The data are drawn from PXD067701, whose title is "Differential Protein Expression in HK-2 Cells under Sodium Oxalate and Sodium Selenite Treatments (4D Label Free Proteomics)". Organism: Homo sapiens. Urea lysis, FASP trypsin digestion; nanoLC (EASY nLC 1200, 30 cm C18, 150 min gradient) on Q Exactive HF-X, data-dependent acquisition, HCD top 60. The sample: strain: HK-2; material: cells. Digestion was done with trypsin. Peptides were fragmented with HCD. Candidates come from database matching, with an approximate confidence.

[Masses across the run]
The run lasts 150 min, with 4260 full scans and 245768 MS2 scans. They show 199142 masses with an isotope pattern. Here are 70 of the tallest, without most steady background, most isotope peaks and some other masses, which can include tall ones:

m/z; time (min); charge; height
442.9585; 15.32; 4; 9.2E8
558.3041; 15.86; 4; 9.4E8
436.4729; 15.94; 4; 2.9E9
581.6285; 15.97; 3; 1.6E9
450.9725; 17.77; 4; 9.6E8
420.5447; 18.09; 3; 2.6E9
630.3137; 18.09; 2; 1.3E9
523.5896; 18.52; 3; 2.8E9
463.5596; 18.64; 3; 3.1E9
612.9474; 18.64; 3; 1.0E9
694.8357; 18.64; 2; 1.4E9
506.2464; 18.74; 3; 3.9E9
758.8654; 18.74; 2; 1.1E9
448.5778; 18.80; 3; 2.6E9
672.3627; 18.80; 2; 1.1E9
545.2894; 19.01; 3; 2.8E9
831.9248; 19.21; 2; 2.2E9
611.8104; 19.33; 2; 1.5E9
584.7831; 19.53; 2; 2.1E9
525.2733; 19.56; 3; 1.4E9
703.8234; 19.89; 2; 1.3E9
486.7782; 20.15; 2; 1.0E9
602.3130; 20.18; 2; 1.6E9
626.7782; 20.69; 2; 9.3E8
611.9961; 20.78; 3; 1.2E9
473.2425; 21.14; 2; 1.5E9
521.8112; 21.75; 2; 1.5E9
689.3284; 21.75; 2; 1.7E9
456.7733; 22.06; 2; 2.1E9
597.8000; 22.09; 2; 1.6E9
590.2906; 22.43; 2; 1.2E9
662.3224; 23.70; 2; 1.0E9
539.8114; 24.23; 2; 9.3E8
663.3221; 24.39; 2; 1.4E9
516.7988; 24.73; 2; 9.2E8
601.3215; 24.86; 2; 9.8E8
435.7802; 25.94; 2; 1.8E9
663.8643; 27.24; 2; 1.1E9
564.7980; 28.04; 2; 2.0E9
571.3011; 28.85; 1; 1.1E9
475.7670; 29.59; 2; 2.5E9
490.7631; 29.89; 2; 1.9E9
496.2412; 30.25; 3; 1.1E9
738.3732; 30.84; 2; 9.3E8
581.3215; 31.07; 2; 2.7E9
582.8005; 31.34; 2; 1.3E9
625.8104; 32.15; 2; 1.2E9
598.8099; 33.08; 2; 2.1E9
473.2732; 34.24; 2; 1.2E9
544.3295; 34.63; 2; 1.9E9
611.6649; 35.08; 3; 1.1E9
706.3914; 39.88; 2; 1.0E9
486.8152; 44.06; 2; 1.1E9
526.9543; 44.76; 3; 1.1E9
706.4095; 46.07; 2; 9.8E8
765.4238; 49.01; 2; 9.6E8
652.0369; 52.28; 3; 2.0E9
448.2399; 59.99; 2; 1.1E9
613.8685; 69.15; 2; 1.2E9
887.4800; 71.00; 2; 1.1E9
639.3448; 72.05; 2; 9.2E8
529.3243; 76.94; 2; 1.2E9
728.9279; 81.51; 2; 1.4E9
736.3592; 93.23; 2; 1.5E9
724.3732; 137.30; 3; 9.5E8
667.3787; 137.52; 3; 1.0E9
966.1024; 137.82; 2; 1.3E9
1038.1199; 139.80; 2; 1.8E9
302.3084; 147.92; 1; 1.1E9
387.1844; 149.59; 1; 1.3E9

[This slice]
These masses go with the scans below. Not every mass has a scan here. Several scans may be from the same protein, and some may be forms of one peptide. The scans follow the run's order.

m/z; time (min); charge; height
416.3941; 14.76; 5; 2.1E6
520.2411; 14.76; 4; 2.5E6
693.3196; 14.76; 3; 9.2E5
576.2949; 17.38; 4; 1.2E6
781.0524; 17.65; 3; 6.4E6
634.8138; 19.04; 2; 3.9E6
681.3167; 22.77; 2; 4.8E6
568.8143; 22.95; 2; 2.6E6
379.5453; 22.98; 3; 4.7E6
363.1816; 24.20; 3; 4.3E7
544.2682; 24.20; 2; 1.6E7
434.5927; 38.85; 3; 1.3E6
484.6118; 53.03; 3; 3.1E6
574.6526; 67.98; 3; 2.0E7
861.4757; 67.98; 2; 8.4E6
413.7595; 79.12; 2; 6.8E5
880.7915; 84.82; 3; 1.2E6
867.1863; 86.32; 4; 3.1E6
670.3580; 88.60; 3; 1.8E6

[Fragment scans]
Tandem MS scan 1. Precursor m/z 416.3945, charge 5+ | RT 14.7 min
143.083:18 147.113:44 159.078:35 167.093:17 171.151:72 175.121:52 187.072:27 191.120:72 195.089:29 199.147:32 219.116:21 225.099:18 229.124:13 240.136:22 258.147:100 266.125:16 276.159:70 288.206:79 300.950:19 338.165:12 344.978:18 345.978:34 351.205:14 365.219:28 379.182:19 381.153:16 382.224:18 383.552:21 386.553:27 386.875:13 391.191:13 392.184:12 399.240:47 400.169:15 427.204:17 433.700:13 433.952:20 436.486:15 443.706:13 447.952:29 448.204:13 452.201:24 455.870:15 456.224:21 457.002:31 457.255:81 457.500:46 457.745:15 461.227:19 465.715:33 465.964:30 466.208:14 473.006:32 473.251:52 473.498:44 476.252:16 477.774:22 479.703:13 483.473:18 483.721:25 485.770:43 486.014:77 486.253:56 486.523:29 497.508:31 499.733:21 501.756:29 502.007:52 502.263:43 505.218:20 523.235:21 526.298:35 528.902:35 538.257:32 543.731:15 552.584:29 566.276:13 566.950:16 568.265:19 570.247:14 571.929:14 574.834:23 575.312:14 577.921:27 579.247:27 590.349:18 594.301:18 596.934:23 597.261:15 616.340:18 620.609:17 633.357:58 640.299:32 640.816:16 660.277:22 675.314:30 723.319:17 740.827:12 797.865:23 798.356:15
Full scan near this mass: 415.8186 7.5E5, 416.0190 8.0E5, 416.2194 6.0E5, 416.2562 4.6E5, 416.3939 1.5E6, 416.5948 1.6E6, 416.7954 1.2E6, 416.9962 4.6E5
Possible peptides:
1. FAAGHDAEGSHSHVHFDEK - 0.99
Protein: Adipose-secreted signaling protein (ADISSP, Q9GZN8)
What each peak is: y(2)-H2O at 258.147 | a(2) at 191.120 | y(2) at 276.159 | y(1) at 147.113 | y(11) 2+ at 640.299 | y(4) at 538.257 | y(5) at 675.314 | y(15) 3+ at 577.921 | y(16) 3+ at 596.934 | y(14) 2+ at 797.865 | y(7) 2+ at 456.224 | b(2) at 219.116 | y(8) 2+ at 499.733 | y(9) 3+ at 379.182 | int HSHV at 461.227 | y(9) 2+ at 568.265 | y(17) 3+ at 620.609 | y(11) 3+ at 427.204 | int AGHD at 381.153 | int AGH at 266.125 | b(8) 2+ at 400.169 | y(3) at 391.191 | y(5) 2+ at 338.165

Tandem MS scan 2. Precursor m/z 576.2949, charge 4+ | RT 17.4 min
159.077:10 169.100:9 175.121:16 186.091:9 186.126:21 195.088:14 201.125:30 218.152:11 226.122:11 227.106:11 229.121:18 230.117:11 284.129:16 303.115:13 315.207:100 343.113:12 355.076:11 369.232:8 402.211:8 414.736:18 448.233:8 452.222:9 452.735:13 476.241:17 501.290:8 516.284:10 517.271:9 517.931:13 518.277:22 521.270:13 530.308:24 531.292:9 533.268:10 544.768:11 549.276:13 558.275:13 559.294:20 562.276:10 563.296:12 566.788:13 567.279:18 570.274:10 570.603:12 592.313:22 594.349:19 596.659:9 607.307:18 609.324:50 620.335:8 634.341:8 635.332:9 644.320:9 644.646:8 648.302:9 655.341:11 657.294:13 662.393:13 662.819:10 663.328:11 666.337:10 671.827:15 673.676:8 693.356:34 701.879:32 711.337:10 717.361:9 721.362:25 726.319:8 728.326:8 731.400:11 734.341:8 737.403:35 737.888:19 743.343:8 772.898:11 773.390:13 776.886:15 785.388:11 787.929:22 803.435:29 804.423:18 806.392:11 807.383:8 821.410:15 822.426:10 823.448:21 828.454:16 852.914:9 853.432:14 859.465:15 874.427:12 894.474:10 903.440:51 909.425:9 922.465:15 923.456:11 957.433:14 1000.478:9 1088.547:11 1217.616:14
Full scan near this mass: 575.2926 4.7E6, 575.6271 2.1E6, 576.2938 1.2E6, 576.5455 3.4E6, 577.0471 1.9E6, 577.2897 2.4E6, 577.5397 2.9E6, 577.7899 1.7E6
Possible peptides:
1. GPEC[Carbamidomethyl]AAAATAGKPPRPDGPADPAK - 0.99
Protein: Retinoic acid-induced protein 1 (RAI1, Q7Z5J4)
What each peak is: y(3) at 315.207 | y(12) 2+ at 609.324 | y(15) 2+ at 737.403 | y(14)-NH3 2+ at 693.356 | y(14) 2+ at 701.879 | y(2)-NH3 at 201.125 | y(16) 2+ at 787.929 | y(17) 2+ at 823.448 | b(3) at 284.129 | y(12) at 1217.616 | b(11) at 957.433 | int C[Carbamidomethyl]AA at 303.115 | int PPRPD at 563.296 | int TAG at 230.117 | b(21) 3+ at 663.328 | int GPA at 226.122 | y(2) at 218.152 | y(7) at 655.341 | y(19) 2+ at 894.474 | y(19) 3+ at 596.659 | b(18) 2+ at 852.914 | y(20) 3+ at 620.335 | y(21) 3+ at 673.676

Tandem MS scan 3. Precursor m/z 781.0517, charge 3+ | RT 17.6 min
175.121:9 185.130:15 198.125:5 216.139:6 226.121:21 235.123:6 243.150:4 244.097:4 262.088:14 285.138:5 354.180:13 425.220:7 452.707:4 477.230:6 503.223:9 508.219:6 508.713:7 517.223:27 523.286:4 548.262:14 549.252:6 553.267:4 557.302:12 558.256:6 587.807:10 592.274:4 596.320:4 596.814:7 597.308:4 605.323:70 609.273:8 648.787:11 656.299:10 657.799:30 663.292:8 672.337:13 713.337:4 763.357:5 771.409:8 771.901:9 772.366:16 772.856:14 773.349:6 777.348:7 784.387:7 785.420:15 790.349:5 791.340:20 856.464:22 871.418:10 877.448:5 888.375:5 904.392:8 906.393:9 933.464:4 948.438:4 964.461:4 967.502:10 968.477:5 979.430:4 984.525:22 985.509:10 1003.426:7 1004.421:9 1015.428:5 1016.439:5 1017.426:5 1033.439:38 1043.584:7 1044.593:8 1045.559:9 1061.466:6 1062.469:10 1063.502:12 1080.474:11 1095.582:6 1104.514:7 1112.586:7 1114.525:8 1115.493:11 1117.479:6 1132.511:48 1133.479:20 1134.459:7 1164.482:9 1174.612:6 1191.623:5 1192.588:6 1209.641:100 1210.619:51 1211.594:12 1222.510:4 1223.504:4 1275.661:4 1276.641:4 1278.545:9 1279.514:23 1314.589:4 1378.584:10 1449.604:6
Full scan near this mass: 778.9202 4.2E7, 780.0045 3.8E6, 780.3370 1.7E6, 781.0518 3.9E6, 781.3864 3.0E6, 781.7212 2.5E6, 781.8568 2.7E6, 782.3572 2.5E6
Possible peptides:
1. TC[Carbamidomethyl]SKPSENEVPQQAIDSHSVK - 0.99
Protein: Transforming acidic coiled-coil-containing protein 1 (TACC1, O75410)
What each peak is: y(11) at 1209.641 | y(11) 2+ at 605.323 | b(10) at 1132.511 | b(9) at 1033.439 | b(9) 2+ at 517.223 | y(8) at 856.464 | y(9) at 984.525 | y(7) at 785.420 | b(2) at 262.088 | y(6) at 672.337 | int PQQ at 354.180 | b(10)-NH3 at 1115.493 | int PSENEV at 656.299 | y(9)-NH3 at 967.502 | b(8) at 904.392 | a(10) at 1104.514 | b(9)-NH3 2+ at 508.713 | y(10) at 1112.586 | int PQQA at 425.220 | y(11)-NH3 2+ at 596.814 | b(9)-H2O 2+ at 508.219 | b(9)-H2O iso1 at 1016.439 | y(11)-H2O at 1191.623 | b(7) at 790.349 | b(9)-H2O at 1015.428 | y(11)-H2O 2+ at 596.320

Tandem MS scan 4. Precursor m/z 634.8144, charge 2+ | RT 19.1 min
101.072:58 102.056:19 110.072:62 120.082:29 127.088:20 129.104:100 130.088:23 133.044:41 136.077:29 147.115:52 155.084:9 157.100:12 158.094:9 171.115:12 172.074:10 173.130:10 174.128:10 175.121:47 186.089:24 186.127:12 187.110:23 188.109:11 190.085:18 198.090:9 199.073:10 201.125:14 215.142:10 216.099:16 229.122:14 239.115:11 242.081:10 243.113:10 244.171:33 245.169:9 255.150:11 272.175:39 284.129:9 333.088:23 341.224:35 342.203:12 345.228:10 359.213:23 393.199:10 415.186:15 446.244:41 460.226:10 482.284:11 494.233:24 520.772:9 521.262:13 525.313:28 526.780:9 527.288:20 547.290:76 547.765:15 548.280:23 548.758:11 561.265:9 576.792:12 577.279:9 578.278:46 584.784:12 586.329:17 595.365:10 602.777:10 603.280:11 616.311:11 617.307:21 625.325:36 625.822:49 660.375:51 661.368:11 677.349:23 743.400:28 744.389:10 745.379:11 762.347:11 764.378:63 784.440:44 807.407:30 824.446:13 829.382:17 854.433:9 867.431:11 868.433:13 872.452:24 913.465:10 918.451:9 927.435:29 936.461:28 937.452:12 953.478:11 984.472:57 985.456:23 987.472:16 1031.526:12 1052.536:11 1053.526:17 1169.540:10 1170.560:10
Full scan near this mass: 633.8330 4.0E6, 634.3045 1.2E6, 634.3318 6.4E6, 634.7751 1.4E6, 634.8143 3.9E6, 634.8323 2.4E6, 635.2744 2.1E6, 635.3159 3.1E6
Possible peptides:
1. VGQGYSVGQSMR - 0.99
Protein: Activity-dependent neuroprotector homeobox protein (ADNP, Q9H2P0)
What each peak is: a(2) at 129.104 | y(7) at 764.378 | Imm-Q at 101.072 | y(9) at 984.472 | y(1) at 175.121 | y(5) at 578.278 | y(8) at 927.435 | Imm-Y at 136.077 | y(6) at 677.349 | y(10)-H2O 2+ at 547.765 | y(4) at 521.262 | b(2) at 157.100 | int GQG at 243.113 | y(11) at 1169.540 | y(3) at 393.199 | y(1)-NH3 at 158.094

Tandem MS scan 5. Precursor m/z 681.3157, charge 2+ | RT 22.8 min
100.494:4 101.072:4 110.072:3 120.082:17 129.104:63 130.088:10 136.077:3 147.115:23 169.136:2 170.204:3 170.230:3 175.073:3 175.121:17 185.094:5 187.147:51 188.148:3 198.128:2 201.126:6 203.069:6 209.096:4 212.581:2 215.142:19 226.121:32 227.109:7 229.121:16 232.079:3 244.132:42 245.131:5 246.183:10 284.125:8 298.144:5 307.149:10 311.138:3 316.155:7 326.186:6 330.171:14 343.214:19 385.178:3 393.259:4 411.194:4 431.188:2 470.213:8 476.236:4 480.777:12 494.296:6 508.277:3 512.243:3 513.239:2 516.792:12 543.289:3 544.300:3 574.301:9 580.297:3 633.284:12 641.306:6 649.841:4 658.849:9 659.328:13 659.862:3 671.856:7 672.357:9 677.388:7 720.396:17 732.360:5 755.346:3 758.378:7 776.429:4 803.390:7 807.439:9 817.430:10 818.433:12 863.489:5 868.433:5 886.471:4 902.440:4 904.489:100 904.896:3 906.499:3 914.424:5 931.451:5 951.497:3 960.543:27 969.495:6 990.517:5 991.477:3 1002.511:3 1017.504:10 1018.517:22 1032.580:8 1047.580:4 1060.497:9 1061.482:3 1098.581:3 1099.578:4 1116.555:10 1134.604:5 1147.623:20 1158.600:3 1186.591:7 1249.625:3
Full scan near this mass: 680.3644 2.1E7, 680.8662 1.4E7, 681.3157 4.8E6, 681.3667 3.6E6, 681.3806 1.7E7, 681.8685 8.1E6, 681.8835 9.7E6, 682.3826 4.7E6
Possible peptides:
1. DSVEQAVYYC[Carbamidomethyl]K - 0.90
Protein: Activity-dependent neuroprotector homeobox protein (ADNP, Q9H2P0)
What each peak is: y(1)-H2O at 129.104 | y(1) at 147.115 | y(4) at 633.284 | y(1)-NH3 at 130.088 | y(2) at 307.149 | y(8) at 1060.497 | y(3) at 470.213 | y(6) at 803.390 | b(2) at 203.069 | y(7)-NH3 at 914.424 | y(7) at 931.451 | Imm-Q at 101.072 | Imm-Y at 136.077 | a(2) at 175.073 | b(4) at 431.188

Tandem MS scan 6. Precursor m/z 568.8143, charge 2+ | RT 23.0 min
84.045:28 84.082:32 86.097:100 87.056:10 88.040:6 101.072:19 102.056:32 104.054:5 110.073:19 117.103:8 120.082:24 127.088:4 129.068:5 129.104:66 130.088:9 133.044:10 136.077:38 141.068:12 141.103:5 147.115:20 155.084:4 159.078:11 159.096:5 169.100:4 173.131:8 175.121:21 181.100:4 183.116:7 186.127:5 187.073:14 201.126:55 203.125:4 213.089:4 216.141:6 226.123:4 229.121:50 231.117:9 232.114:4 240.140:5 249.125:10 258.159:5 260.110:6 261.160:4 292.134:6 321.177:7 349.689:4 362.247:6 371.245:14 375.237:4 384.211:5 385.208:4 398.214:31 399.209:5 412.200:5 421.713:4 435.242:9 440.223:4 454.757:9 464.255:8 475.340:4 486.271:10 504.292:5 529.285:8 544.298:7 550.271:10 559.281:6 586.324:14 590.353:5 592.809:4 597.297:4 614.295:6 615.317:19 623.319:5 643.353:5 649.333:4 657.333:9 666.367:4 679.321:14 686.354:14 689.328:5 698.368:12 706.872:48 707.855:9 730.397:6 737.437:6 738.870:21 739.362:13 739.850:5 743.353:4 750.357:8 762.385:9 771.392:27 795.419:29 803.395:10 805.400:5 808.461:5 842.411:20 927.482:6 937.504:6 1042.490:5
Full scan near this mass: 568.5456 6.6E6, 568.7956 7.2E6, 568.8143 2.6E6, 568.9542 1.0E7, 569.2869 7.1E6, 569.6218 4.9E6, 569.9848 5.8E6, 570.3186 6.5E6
Possible peptides:
1. IDLPGHESLR - 0.99
Protein: Signal recognition particle receptor subunit beta (SRPRB, Q9Y5M8)
What each peak is: Imm-L/I at 86.097 | a(2) at 201.126 | b(2) at 229.121 | Imm-E at 102.056 | y(7) 2+ at 398.214 | y(7) at 795.419 | Imm-E-H2O at 84.045 | y(1) at 175.121 | Imm-H at 110.073 | y(6) at 698.368 | y(4)-H2O at 486.271 | y(8) 2+ at 454.757 | b(7) at 762.385 | y(5) 2+ at 321.177 | Imm-D at 88.040 | y(4) at 504.292 | y(6) 2+ at 349.689 | y(3) at 375.237

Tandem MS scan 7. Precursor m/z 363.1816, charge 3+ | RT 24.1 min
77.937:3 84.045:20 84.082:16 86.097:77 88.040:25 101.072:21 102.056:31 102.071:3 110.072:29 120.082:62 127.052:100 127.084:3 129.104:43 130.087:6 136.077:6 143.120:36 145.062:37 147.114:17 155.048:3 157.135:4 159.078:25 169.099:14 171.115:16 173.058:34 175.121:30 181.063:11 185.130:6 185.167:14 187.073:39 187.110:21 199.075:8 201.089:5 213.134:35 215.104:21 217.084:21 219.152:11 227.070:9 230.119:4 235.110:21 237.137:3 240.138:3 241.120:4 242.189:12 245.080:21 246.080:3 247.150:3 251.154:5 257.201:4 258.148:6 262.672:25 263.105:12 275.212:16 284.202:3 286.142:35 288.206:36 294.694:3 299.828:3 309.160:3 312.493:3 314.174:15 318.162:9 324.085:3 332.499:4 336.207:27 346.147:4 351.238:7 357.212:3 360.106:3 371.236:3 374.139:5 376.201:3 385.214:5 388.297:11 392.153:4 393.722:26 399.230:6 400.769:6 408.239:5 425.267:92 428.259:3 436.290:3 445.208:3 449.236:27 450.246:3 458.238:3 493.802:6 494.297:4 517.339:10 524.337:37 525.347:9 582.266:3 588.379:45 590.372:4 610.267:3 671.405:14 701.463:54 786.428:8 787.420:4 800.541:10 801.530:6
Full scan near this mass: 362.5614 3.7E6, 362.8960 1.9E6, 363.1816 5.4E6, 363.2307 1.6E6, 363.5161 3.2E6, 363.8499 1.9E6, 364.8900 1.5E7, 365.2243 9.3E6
Possible peptides:
1. GDEDFVHLR - 0.99
Protein: Cystatin-B (CSTB, P04080)
What each peak is: y(3) at 425.267 | Imm-L/I at 86.097 | Imm-F at 120.082 | a(2) at 145.062 | y(4) at 524.337 | y(2) at 288.206 | y(3) 2+ at 213.134 | b(2) at 173.058 | Imm-E at 102.056 | y(1) at 175.121 | Imm-H at 110.072 | y(7)-H2O 2+ at 449.236 | y(5) 2+ at 336.207 | y(6) 2+ at 393.722 | Imm-D at 88.040 | y(4) 2+ at 262.672 | Imm-E-H2O at 84.045 | y(5) at 671.405 | y(6) at 786.428 | y(3)-NH3 at 408.239 | int EDF-H2O at 374.139 | int EDF at 392.153 | int DED at 360.106 | y(7) 2+ at 458.238 | b(2)-H2O at 155.048

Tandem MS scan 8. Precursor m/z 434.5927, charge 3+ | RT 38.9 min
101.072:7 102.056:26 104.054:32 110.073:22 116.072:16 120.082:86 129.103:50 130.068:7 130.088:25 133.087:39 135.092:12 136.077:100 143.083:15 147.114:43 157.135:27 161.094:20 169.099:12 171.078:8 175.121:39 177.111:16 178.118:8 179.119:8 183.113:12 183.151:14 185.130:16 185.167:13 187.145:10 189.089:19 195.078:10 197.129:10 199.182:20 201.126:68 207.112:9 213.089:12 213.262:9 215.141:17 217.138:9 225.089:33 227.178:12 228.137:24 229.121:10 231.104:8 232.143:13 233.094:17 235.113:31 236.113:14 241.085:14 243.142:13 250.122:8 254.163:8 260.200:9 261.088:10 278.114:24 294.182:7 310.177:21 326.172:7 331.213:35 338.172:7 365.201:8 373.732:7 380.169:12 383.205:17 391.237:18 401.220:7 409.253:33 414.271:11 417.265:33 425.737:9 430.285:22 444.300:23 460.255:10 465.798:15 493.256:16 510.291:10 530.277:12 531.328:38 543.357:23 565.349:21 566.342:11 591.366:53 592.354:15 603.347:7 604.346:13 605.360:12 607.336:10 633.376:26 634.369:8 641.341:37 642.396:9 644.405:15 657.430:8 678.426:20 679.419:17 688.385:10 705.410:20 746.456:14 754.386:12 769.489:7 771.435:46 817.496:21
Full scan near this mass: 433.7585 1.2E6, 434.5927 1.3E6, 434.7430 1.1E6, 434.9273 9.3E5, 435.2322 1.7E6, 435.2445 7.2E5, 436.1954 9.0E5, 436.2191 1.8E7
Possible peptides:
1. EEILAINKPFK - 0.99
Protein: Cocaine esterase (CES2, O00748)
What each peak is: Imm-F at 120.082 | y(1)-H2O at 129.103 | y(1) at 147.114 | y(7) 2+ at 409.253 | y(5) at 633.376 | a(1) at 102.056 | y(1)-NH3 at 130.088 | y(7) at 817.496 | y(3) at 391.237 | y(8) 2+ at 465.798 | b(2)-H2O at 241.085 | y(6) at 746.456 | y(2) at 294.182 | y(6) 2+ at 373.732

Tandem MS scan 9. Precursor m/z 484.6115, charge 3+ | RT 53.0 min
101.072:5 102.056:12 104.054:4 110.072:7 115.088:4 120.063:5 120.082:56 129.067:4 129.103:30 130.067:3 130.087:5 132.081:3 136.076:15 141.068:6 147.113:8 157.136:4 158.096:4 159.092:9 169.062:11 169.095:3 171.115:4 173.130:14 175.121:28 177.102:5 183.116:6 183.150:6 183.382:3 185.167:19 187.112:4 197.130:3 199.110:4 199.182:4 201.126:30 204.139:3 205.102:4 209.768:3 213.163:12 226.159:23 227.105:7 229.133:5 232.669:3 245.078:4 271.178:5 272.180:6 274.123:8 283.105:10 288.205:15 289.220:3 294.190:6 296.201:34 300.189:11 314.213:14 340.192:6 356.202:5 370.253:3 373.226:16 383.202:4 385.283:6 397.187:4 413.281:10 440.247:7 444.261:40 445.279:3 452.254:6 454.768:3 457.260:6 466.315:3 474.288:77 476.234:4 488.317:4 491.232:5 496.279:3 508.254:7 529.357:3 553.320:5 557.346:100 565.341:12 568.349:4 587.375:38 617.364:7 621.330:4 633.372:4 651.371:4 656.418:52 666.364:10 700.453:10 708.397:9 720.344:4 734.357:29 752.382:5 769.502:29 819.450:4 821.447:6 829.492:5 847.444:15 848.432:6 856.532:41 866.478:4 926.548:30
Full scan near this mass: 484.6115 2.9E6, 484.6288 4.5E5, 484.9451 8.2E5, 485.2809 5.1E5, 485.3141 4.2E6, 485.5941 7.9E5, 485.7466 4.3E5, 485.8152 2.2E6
Possible peptides:
1. EGNPKPEIIWLR - 0.99
Protein: Peroxidasin homolog (PXDN, Q92626)
What each peak is: y(3) at 474.288 | y(4) at 587.375 | y(7) at 926.548 | b(7)-H2O at 734.357 | y(1) at 175.121 | b(8)-H2O at 847.444 | y(2) at 288.205 | a(1) at 102.056 | int PKPEI at 565.341 | b(2)-H2O at 169.062 | b(3)-H2O at 283.105 | y(5) at 700.453 | Imm-W at 159.092 | b(5)-H2O at 508.254 | y(3)-NH3 at 457.260 | int PKPE at 452.254 | b(8)-NH3 at 848.432 | y(4) 2+ at 294.190 | int PEI at 340.192 | y(2)-NH3 at 271.178 | y(3)-NH3 2+ at 229.133 | y(6) at 829.492 | y(10) 2+ at 633.372 | y(1)-NH3 at 158.096 | y(7)-H2O 2+ at 454.768

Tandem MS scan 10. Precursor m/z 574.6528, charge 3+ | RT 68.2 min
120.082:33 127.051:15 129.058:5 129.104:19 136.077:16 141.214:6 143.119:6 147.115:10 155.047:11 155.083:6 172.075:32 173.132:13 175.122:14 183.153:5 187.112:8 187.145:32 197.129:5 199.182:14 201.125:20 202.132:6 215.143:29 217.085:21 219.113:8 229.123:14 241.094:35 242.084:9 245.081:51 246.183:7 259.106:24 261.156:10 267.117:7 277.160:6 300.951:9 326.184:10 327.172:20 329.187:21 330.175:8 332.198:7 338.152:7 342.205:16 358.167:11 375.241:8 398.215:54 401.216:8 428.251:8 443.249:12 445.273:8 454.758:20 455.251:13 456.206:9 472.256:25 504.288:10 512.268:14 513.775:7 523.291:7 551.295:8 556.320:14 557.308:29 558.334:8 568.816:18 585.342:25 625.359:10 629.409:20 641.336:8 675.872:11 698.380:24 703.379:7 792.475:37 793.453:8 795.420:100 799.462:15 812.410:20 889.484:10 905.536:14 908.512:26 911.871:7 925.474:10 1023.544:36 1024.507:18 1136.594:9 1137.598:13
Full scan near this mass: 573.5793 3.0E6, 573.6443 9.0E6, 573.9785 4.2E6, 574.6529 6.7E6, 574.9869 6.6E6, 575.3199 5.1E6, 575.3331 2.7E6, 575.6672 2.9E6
Against scan 6, the neutral mass is about 585.32 Da heavier. The peaks in common include that scan's y(1), y(3), y(4), y(6), y(7), y(7) 2+ and y(8) 2+.
Possible peptides:
1. GNSLTLIDLPGHESLR - 0.99
Protein: Signal recognition particle receptor subunit beta (SRPRB, Q9Y5M8)
What each peak is: y(7) at 795.420 | y(7) 2+ at 398.215 | y(9) at 1023.544 | b(3)-H2O at 241.094 | b(2) at 172.075 | y(8) at 908.512 | b(3) at 259.106 | y(6) at 698.380 | y(8) 2+ at 454.758 | y(10) 2+ at 568.816 | int LID at 342.205 | y(1) at 175.122 | y(9) 2+ at 512.268 | b(2)-NH3 at 155.047 | y(12) 2+ at 675.872 | y(11) 2+ at 625.359 | y(4) at 504.288 | b(3)-NH3 at 242.084 | y(5) at 641.336 | y(3) at 375.241

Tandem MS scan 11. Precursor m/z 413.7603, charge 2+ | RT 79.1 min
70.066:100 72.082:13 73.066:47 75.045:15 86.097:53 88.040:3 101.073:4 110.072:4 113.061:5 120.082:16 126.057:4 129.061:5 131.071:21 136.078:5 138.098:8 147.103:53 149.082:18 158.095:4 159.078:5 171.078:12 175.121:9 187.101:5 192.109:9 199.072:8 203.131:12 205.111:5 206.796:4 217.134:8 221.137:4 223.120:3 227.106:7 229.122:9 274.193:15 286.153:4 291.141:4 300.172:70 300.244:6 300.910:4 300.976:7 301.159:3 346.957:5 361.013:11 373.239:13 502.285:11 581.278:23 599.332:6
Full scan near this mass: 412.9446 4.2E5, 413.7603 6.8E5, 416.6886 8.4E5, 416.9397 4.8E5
Possible peptides:
1. GNKPRVR - 0.75
2. none of these - 0.25
Protein: Adipose-secreted signaling protein (ADISSP, Q9GZN8), if the peptide is right
What each peak is: Imm-P at 70.066 | b(3) at 300.172 | y(2) at 274.193 | Imm-V at 72.082 | y(1) at 175.121 | y(1)-NH3 at 158.095

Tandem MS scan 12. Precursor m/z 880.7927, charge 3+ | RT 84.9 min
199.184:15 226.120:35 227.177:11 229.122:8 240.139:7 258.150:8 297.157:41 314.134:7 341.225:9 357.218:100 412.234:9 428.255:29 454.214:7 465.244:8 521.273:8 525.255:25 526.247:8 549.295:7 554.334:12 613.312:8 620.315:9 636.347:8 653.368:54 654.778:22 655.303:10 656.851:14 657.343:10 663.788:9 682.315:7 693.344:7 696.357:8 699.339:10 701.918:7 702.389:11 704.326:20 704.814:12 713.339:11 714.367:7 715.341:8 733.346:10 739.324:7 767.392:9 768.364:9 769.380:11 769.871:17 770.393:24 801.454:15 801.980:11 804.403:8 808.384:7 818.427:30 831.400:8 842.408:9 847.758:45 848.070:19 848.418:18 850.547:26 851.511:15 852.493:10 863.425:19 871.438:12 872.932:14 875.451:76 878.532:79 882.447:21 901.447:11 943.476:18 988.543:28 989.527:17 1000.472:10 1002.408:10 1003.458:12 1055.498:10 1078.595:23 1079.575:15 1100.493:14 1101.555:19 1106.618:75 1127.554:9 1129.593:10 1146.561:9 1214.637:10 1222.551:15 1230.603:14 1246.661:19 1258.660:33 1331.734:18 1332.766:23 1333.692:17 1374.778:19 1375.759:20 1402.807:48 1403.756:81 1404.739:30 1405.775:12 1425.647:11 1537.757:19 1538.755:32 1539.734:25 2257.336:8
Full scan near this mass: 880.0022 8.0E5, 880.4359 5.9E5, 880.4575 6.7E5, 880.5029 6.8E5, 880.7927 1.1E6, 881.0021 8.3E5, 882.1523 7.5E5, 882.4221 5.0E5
Possible peptides:
1. AGWGSPC[Carbamidomethyl]HLSGESVILLGPTVGTESK via the M+1 peak - 0.60
2. none of these - 0.40
Protein: Retinoic acid-induced protein 1 (RAI1, Q7Z5J4), if the peptide is right
What each peak is: y(9) at 875.451 | b(15) at 1538.755 | y(8) at 818.427 | y(10) at 988.543 | b(13)-H2O 2+ at 654.778 | b(14)-H2O 2+ at 704.326 | b(15) 2+ at 769.871 | b(22)-H2O 2+ at 1079.575 | b(14) at 1425.647 | b(13) 2+ at 663.788 | y(6) at 620.315 | y(5) at 521.273

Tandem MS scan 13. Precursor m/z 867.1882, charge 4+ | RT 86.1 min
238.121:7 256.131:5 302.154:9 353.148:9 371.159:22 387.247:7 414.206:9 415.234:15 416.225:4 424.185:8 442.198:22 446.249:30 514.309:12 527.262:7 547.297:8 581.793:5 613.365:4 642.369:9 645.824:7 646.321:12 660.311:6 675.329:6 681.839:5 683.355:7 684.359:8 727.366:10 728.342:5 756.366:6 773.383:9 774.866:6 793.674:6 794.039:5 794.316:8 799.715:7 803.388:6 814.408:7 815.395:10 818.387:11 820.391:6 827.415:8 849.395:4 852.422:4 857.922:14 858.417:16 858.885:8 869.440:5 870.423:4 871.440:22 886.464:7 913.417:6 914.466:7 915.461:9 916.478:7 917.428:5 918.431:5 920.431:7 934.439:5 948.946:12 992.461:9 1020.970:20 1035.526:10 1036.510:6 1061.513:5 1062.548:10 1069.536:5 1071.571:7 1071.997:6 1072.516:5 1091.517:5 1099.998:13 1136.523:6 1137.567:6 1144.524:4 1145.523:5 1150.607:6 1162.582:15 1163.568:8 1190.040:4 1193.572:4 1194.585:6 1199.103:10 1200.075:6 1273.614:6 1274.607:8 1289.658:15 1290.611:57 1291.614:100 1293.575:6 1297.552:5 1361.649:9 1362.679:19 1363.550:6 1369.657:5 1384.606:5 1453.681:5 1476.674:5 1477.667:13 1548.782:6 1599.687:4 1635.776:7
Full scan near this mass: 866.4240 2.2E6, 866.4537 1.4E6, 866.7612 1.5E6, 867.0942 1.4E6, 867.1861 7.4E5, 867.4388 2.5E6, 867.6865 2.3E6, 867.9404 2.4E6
Possible peptides:
1. VVPGFIVQGGDPTGTGSGGESIYGAPFKDEFHSR - 0.90
Protein: Spliceosome-associated protein CWC27 homolog (CWC27, Q6UX04)
What each peak is: y(11) at 1290.611 | y(19) 2+ at 1020.970 | y(9) at 1162.582 | int PGFI at 415.234 | y(21) 2+ at 1099.998 | y(17) 2+ at 948.946 | y(11) 2+ iso1 at 646.321 | y(14)-H2O 2+ at 818.387 | y(18) 2+ at 992.461 | y(11)-NH3 iso1 at 1274.607 | y(14) 2+ at 827.415 | y(11) 2+ at 645.824 | y(16) 2+ at 920.431 | y(14)-H2O at 1635.776 | y(23) 3+ at 799.715 | y(13)-H2O at 1548.782 | y(11)-NH3 at 1273.614 | y(5) at 675.329 | y(7) at 918.431 | int PTG at 256.131 | y(12) at 1453.681 | y(9)-NH3 at 1145.523 | y(9) 2+ at 581.793 | y(23)-H2O 2+ at 1190.040 | b(6) at 613.365

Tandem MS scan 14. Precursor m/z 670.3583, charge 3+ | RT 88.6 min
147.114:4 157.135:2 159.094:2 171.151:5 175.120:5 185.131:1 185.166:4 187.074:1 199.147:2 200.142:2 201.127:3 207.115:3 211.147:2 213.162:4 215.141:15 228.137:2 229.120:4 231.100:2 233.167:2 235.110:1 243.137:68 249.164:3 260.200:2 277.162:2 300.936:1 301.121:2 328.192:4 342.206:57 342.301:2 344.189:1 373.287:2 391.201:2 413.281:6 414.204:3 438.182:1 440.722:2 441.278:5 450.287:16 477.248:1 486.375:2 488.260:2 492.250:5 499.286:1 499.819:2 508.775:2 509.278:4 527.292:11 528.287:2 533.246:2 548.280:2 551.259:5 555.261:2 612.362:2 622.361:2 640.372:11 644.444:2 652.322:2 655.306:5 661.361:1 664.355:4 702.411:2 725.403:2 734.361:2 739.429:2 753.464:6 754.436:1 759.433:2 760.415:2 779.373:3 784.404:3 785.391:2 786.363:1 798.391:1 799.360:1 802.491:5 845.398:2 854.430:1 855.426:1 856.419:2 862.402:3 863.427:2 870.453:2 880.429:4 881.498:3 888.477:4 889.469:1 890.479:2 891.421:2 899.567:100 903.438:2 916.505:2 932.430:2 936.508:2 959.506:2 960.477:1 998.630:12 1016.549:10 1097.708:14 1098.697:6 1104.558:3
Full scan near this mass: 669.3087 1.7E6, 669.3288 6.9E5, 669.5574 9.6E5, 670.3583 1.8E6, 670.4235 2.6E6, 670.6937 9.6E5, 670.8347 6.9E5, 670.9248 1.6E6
Possible peptides:
1. HGENIIDTLGAEVDRLEK - 0.90
Protein: Proton-coupled zinc antiporter SLC30A9, mitochondrial (SLC30A9, Q6PML9)
What each peak is: y(9) at 1016.549 | b(5) at 551.259 | b(8) at 880.429 | y(7) at 888.477 | y(1) at 147.114 | precursor-H2O 3+ at 664.355 | b(7) at 779.373 | b(8)-H2O at 862.402 | b(11)-NH3 at 1104.558 | y(6) at 759.433 | b(5)-H2O at 533.246 | y(8) at 959.506 | b(8) 2+ at 440.722 | y(7)-H2O at 870.453 | y(9) 2+ at 508.775 | b(9)-H2O 2+ at 488.260 | y(17) 2+ at 936.508 | b(4) at 438.182

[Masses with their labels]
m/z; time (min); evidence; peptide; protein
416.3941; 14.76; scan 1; FAAGHDAEGSHSHVHFDEK; ADISSP
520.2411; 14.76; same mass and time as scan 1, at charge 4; FAAGHDAEGSHSHVHFDEK; ADISSP
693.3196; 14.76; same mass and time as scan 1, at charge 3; FAAGHDAEGSHSHVHFDEK; ADISSP
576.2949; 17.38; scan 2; GPEC[Carbamidomethyl]AAAATAGKPPRPDGPADPAK; RAI1
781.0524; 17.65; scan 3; TC[Carbamidomethyl]SKPSENEVPQQAIDSHSVK; TACC1
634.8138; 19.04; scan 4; VGQGYSVGQSMR; ADNP
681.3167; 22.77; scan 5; DSVEQAVYYC[Carbamidomethyl]K; ADNP
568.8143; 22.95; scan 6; IDLPGHESLR; SRPRB
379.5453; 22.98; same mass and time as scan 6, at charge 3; IDLPGHESLR; SRPRB
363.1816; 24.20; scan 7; GDEDFVHLR; CSTB
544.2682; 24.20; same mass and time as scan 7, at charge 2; GDEDFVHLR; CSTB
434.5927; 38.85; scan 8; EEILAINKPFK; CES2
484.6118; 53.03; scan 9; EGNPKPEIIWLR; PXDN
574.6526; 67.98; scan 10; GNSLTLIDLPGHESLR; SRPRB
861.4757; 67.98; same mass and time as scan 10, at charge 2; GNSLTLIDLPGHESLR; SRPRB
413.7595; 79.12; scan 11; GNKPRVR (uncertain); ADISSP, if the peptide is right
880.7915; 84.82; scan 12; AGWGSPC[Carbamidomethyl]HLSGESVILLGPTVGTESK via the M+1 peak (uncertain); RAI1, if the peptide is right
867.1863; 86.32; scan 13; VVPGFIVQGGDPTGTGSGGESIYGAPFKDEFHSR; CWC27
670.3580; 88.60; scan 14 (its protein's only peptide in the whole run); HGENIIDTLGAEVDRLEK; SLC30A9 (rests on one peptide)

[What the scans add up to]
- Scans 4 and 5: 2 peptides of Activity-dependent neuroprotector homeobox protein (ADNP, Q9H2P0). These scans cover residues 158-168 and 337-348 of its 1102 residues.
- Scans 6 and 10: 2 peptides of Signal recognition particle receptor subunit beta (SRPRB, Q9Y5M8). These scans cover residues 110-125 of its 271 residues.